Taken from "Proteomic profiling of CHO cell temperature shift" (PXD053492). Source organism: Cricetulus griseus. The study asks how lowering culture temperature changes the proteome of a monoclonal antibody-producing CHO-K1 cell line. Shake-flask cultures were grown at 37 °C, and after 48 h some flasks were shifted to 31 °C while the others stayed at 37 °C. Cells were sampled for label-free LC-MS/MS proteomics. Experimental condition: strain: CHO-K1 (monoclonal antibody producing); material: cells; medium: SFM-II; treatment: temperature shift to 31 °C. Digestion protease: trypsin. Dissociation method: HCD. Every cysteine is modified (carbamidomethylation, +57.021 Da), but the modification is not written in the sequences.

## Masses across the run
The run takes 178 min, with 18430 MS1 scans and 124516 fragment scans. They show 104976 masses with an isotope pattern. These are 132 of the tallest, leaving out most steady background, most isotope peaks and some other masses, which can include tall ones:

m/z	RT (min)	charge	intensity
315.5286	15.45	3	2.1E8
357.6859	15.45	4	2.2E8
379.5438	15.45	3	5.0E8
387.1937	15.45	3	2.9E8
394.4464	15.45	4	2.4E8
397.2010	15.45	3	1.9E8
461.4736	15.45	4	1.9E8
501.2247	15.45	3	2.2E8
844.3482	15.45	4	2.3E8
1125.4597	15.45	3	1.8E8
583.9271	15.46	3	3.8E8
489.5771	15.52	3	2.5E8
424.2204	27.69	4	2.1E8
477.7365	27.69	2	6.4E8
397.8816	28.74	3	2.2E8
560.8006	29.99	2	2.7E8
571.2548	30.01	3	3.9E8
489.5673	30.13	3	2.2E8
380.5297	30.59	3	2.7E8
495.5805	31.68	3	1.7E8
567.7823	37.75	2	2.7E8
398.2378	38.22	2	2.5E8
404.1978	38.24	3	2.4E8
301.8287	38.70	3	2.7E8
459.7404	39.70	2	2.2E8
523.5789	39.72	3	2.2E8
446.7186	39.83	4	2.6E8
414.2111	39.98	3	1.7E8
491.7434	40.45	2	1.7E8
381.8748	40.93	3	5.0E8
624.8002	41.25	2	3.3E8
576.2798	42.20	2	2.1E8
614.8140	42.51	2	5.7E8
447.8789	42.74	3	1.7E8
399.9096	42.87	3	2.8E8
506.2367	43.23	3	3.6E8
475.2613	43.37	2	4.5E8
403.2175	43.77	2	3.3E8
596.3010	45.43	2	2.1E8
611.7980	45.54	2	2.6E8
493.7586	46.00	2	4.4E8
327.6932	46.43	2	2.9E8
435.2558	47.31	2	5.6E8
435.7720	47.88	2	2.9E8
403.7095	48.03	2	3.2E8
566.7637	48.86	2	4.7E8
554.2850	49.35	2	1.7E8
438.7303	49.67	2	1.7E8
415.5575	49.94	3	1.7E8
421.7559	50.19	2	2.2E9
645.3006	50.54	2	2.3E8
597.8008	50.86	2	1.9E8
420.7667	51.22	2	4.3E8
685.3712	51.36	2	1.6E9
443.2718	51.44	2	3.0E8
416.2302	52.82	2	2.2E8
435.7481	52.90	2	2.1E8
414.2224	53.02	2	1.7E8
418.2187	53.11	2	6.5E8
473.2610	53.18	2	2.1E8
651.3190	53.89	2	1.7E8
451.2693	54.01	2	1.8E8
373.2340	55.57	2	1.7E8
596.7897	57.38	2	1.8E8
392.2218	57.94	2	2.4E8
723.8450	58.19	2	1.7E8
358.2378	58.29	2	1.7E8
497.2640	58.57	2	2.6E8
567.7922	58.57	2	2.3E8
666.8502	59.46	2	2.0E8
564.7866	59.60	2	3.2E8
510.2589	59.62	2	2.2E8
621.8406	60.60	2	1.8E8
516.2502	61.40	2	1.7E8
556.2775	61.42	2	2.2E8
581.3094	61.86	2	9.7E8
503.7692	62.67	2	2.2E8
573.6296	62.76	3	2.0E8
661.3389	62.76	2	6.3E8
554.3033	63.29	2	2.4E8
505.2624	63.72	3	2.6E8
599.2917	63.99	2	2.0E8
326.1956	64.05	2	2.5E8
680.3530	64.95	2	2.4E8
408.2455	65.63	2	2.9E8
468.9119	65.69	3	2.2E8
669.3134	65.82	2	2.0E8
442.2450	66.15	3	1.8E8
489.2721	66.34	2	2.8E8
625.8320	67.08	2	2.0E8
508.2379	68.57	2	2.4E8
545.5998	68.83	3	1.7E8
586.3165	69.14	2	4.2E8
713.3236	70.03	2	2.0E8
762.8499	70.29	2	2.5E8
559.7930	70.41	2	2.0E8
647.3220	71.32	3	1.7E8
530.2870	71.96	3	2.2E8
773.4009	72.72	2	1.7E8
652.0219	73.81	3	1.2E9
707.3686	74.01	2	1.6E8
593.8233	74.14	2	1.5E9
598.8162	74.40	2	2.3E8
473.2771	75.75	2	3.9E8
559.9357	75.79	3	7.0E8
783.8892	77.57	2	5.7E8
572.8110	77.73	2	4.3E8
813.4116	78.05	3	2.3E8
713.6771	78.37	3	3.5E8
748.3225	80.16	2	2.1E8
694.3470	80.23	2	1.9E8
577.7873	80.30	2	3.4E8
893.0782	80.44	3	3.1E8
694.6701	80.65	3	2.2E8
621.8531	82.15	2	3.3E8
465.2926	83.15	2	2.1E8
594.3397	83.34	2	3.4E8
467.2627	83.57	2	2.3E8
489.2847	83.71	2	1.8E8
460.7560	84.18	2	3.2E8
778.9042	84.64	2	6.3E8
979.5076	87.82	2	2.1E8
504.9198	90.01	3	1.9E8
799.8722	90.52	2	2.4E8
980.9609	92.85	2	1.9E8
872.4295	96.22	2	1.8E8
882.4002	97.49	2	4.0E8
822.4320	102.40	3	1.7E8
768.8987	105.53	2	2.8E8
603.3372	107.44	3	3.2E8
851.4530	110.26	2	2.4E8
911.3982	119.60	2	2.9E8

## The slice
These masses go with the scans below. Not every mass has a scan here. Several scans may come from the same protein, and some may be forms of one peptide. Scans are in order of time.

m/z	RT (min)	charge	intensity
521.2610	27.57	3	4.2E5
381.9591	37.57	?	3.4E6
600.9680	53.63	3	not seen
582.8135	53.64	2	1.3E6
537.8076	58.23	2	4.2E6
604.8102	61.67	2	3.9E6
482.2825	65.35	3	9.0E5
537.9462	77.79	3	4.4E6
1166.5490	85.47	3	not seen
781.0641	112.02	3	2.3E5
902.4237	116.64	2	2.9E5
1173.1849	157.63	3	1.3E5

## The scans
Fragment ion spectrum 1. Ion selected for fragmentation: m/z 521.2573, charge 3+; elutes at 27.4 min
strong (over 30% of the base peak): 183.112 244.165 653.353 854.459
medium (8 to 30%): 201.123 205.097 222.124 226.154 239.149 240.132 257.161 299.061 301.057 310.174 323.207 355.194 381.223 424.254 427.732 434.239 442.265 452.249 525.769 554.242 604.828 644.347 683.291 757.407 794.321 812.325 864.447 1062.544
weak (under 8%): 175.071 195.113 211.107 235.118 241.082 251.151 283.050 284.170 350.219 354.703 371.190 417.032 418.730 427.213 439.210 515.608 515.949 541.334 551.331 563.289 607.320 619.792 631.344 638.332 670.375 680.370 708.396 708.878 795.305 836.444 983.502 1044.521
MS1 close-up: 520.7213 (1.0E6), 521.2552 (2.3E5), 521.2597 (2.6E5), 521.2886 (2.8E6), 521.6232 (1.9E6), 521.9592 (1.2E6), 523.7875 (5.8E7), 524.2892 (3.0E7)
Candidates:
1. HLVQENCEAVPHK selected as M+1 | 0.90
Ions assigned: 251.151 [b2], 284.170 [y2], 350.219 [b3], 381.223 [y3], 551.331 [y5], 607.320 [b5], 680.370 [y6]

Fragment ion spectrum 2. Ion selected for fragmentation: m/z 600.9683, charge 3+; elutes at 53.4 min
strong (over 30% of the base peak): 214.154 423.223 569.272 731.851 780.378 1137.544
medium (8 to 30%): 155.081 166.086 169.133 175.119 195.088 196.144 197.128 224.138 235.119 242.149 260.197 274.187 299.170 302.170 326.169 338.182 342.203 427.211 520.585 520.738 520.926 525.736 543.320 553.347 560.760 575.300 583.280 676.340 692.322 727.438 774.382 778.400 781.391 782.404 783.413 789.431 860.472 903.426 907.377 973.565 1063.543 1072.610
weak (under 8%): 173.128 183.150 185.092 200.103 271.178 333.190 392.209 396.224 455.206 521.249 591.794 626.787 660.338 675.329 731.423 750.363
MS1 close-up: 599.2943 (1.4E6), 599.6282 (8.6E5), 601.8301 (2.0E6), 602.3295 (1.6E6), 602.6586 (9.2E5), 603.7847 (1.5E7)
Candidates:
1. QIPPLDPHENGNSGGIR | 0.99
Ions assigned: 175.119 [y1], 214.154 [a2], 224.138 [b2-H2O], 235.119 [int PH], 242.149 [b2], 271.178 [y2-NH3], 302.170 [y6++], 326.169 [int PLD], 423.223 [int PPLD], 520.585 [y15+++], 520.738 [y10++], 560.760 [y11-NH3++], 569.272 [y11++], 626.787 [y12++], 660.338 [y7], 731.851 [y14++], 774.382 [y8], 780.378 [y15++], 903.426 [y9], 1137.544 [y11]

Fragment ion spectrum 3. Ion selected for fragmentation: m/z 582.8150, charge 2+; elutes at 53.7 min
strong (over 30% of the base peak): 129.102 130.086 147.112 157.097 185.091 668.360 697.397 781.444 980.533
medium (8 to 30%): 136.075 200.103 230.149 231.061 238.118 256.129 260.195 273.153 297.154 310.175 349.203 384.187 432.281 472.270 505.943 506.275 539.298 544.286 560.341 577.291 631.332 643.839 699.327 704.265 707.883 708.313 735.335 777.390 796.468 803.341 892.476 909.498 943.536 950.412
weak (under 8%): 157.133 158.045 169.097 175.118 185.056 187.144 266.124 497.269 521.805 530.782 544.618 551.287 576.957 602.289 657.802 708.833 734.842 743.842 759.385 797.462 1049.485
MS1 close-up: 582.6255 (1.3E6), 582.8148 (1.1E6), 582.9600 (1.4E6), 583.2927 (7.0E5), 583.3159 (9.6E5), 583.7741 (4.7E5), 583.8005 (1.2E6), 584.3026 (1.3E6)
Candidates:
1. SPAQLGSTIYK | 0.99
Ions assigned: 129.102 [y1-H2O], 130.086 [y1-NH3], 136.075 [immonium Y], 147.112 [y1], 157.097 [a2], 169.097 [int PA], 185.091 [b2], 200.103 [int AQ], 238.118 [b3-H2O], 256.129 [b3], 297.154 [int PAQ], 310.175 [y2], 384.187 [b4], 497.269 [b5], 530.782 [y10-NH3++], 539.298 [y10++], 668.360 [y6], 781.444 [y7], 892.476 [y8-NH3], 909.498 [y8], 980.533 [y9]

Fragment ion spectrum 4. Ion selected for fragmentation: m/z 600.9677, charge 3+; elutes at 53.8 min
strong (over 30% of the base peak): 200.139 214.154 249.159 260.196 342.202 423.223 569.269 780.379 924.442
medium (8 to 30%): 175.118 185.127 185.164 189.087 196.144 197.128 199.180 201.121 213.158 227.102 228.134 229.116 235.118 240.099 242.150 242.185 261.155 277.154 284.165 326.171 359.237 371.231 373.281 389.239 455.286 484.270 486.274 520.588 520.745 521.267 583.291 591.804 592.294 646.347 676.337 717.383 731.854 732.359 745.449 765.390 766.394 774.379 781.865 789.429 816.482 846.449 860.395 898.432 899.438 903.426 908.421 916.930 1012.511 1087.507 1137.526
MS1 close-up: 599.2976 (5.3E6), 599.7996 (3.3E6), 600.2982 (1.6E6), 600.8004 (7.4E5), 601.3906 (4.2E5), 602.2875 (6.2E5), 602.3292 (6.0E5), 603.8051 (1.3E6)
The same precursor as scan 2 and at about the same time. The peaks in common include scan 2's y8, y9, y10++, y11, y11++, y14++, y15++ and y15+++.
Candidates:
1. QIPPLDPHENGNSGGIR | 0.90
Ions assigned: 175.118 [y1], 214.154 [a2], 228.134 [int GGI], 242.150 [b2], 326.171 [int PLD], 423.223 [int PPLD], 520.588 [y15+++], 520.745 [y10++], 569.269 [y11++], 731.854 [y14++], 732.359 [y14++ M+1], 774.379 [y8], 780.379 [y15++], 903.426 [y9], 1137.526 [y11]

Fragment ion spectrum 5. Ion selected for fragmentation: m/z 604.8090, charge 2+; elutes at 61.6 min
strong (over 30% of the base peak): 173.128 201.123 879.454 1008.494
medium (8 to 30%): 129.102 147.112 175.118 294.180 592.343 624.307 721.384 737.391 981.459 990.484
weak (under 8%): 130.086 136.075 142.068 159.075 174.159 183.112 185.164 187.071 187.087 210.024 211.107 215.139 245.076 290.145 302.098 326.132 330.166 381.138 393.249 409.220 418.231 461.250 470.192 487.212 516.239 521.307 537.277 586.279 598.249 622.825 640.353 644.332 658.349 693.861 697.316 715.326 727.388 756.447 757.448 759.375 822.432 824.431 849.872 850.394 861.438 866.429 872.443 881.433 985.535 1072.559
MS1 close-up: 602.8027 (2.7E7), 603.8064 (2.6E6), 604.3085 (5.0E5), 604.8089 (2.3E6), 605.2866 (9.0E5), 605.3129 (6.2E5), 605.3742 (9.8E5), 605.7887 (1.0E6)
Candidates:
1. SLEGTEAQVFK | 0.99
Ions assigned: 129.102 [y1-H2O], 130.086 [y1-NH3], 147.112 [y1], 159.075 [int GT], 173.128 [a2], 183.112 [b2-H2O], 187.071 [int EG], 201.123 [b2], 294.180 [y2], 330.166 [b3], 393.249 [y3], 521.307 [y4], 592.343 [y5], 721.384 [y6], 822.432 [y7], 861.438 [y8-H2O], 879.454 [y8], 990.484 [y9-H2O], 1008.494 [y9]
Apparently also in the isolation window: EVDELSQSFR [z=2] - 175.118 [y1], 409.220 [y3], 537.277 [y4], 624.307 [y5], 737.391 [y6], 866.429 [y7], 981.459 [y8]

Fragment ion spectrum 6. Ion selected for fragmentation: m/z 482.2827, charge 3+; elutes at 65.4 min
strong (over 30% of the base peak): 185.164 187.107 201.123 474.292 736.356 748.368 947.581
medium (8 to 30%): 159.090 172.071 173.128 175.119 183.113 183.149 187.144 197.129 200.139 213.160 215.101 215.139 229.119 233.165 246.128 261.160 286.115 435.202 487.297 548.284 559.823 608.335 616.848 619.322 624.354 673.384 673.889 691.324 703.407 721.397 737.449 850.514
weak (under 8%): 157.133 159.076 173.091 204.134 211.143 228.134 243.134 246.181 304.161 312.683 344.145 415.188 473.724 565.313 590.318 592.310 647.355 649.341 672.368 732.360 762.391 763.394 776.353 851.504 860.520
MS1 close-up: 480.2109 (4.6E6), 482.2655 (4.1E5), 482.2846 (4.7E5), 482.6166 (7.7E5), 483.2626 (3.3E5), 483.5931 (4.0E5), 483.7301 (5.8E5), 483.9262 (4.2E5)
Candidates:
1. VLNGNPLLHAQLR | 0.99
Ions assigned: 175.119 [y1], 185.164 [a2], 213.160 [b2], 286.115 [int NGN], 312.683 [y5++], 474.292 [y8++], 487.297 [y4], 559.823 [y10++], 608.335 [y11-NH3++], 616.848 [y11++], 624.354 [y5], 673.384 [y12++], 673.889 [y12++ M+1], 737.449 [y6], 850.514 [y7], 947.581 [y8]

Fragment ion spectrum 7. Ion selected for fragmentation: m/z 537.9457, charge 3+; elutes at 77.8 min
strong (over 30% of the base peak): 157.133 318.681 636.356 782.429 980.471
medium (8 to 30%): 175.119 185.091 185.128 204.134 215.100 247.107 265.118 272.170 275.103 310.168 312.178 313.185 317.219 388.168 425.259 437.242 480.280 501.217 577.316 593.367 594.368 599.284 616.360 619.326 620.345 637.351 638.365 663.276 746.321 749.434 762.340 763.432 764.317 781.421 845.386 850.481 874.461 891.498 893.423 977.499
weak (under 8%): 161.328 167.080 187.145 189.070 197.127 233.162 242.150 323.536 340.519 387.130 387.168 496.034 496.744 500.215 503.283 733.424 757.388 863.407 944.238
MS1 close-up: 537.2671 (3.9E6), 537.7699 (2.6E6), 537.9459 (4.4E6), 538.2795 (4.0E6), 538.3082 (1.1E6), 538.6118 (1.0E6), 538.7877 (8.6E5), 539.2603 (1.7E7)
Candidates:
1. VPECLYTLPNLHR | 0.99
Ions assigned: 175.119 [y1], 197.127 [b2], 310.168 [y5-NH3++], 312.178 [y2], 318.681 [y5++], 387.130 [int PEC], 425.259 [y3], 500.215 [int PECL], 599.284 [b5], 619.326 [y5-NH3], 636.356 [y5], 663.276 [int PECLY], 749.434 [y6], 762.340 [b6], 845.386 [b7-H2O], 850.481 [y7], 863.407 [b7]
Apparently also in the isolation window: EYGMIYLGK [z=2] - 204.134 [y2], 317.219 [y3], 480.280 [y4], 593.367 [y5], 781.421 [y7]

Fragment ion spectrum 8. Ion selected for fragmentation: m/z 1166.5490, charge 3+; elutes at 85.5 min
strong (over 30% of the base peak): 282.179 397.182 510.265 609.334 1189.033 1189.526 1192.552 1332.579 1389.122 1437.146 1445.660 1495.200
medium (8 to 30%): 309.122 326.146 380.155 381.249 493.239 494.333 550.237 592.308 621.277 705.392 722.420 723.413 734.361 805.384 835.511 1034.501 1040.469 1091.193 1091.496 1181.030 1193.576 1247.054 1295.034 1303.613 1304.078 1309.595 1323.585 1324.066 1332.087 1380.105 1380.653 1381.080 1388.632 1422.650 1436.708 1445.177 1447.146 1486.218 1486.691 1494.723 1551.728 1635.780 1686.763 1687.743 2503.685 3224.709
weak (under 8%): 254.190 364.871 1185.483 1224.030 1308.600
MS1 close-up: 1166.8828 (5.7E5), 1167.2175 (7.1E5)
Candidates:
1. NNPAIVIIGNNGQINYDHQNDGTTQ(deam)ALASCQR | 0.25
2. NNPAIVIIGNN(deam)GQINYDHQNDGTTQALASCQR | 0.10
3. NNPAIVIIGNNGQINYDHQN(deam)DGTTQALASCQR | 0.10
Ions assigned under the best match: 282.179 [int PAI], 309.122 [b3-NH3], 326.146 [b3], 380.155 [b4-NH3], 381.249 [int PAIV], 397.182 [b4], 493.239 [b5-NH3], 494.333 [int PAIVI], 510.265 [b5], 550.237 [y4], 592.308 [b6-NH3], 609.334 [b6], 621.277 [y5], 705.392 [b7-NH3], 722.420 [b7], 734.361 [y6], 805.384 [y7], 835.511 [b8], 1181.030 [y21-NH3++], 1189.526 [y21++], 1193.576 [y11], 1295.034 [y23-NH3++], 1308.600 [y12], 1309.595 [y12 M+1], 1323.585 [y24-NH3++], 1332.087 [y24++], 1380.105 [y25-NH3++], 1388.632 [y25++], 1422.650 [y13], 1445.177 [y26++], 1494.723 [y27++], 1687.743 [y15]

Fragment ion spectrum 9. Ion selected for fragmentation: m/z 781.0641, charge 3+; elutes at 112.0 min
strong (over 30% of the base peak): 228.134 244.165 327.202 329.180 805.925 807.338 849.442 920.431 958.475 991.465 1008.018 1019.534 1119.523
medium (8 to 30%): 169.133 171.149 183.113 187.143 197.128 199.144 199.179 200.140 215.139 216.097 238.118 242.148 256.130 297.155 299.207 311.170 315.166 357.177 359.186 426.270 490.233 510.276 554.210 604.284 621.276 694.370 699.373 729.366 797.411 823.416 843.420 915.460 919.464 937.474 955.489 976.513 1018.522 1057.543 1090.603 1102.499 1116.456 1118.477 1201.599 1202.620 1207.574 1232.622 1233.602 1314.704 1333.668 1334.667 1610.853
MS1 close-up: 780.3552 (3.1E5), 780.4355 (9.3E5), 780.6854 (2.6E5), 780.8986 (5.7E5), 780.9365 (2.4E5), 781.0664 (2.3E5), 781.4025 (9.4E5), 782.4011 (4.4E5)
Candidates:
1. AGVVVSMSPAQLGSTIYKEFEK | 0.90
Ions assigned: 200.140 [a3], 228.134 [b3], 238.118 [int SPA-H2O], 256.130 [int SPA], 297.155 [int PAQ], 299.207 [a4], 327.202 [b4], 426.270 [b5], 797.411 [y14-NH3++], 805.925 [y14++], 843.420 [y6], 849.442 [y15++], 958.475 [y17++], 1008.018 [y18++], 1057.543 [y8], 1201.599 [y10], 1314.704 [y11], 1610.853 [y14]

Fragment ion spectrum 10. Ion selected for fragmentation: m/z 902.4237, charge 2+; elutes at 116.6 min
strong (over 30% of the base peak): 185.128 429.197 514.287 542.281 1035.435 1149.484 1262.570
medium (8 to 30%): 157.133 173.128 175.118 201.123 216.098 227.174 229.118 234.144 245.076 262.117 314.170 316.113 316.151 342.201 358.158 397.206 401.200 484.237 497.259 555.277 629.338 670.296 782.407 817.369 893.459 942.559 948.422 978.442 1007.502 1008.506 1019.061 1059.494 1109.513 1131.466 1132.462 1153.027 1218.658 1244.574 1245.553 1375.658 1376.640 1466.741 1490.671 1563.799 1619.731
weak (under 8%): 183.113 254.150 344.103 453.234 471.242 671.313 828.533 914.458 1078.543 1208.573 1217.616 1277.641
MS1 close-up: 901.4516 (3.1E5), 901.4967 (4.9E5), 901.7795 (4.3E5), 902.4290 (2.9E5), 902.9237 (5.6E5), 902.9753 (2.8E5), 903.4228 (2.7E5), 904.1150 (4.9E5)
Candidates:
1. LAEDILNSMFDASYSK | 0.99
Ions assigned: 157.133 [a2], 185.128 [b2], 201.123 [int DI-CO], 227.174 [int IL], 229.118 [int DI], 234.144 [y2], 245.076 [int ED], 314.170 [b3], 316.113 [int AED], 342.201 [int DIL], 358.158 [int EDI], 397.206 [y3], 401.200 [a4], 429.197 [b4], 471.242 [int EDIL], 484.237 [y4], 514.287 [a5], 542.281 [b5], 555.277 [y5], 670.296 [y6], 817.369 [y7], 948.422 [y8], 1035.435 [y9], 1131.466 [y10-H2O], 1132.462 [y10-NH3], 1149.484 [y10], 1244.574 [y11-H2O], 1245.553 [y11-NH3], 1262.570 [y11], 1375.658 [y12], 1490.671 [y13], 1619.731 [y14]

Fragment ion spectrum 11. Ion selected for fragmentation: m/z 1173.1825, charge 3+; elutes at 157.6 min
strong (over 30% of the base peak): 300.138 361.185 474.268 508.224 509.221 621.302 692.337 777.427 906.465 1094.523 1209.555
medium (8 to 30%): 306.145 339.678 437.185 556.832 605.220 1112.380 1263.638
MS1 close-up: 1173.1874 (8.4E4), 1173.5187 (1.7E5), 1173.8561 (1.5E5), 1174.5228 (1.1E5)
Candidates:
1. (pyro)-QPPMALAEAEQLMEEWNEDLDGMEGFVLEGR | 0.90
Ions assigned: 300.138 [int PMA], 306.145 [b3], 361.185 [y3], 437.185 [b4], 474.268 [y4], 508.224 [b5], 621.302 [b6], 692.337 [b7], 777.427 [y7], 906.465 [y8], 1094.523 [y10], 1209.555 [y11]

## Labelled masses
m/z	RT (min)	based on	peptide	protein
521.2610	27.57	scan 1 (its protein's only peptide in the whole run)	HLVQENCEAVPHK selected as M+1	Prmt7 (rests on one peptide)
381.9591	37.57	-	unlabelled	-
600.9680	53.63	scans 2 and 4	QIPPLDPHENGNSGGIR	Rab31
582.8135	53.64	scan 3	SPAQLGSTIYK	Suclg1
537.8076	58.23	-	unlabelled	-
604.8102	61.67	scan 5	SLEGTEAQVFK	Flii
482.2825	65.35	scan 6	VLNGNPLLHAQLR	Flii
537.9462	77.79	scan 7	VPECLYTLPNLHR	Flii
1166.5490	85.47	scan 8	NNPAIVIIGNNGQINYDHQNDGTTQ(deam)ALASCQR (only a guess)	Lman1, if the peptide is right
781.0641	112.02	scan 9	AGVVVSMSPAQLGSTIYKEFEK	Suclg1
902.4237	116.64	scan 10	LAEDILNSMFDASYSK	Flii
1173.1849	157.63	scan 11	(pyro)-QPPMALAEAEQLMEEWNEDLDGMEGFVLEGR	Flii

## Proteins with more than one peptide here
- Scans 3 and 9: 2 peptides of Succinate--CoA ligase [ADP/GDP-forming] subunit alpha, mitochondrial (Suclg1, A0A8C2LLF2). These scans cover residues 321-342 of its 346 residues.
- Scans 5, 6, 7, 10 and 11: 5 peptides of Protein flightless-1 homolog (Flii, A0A9J7GCW7). These scans cover residues 180-192, 238-250, 822-832, 885-915 and 1118-1133 of its 1271 residues.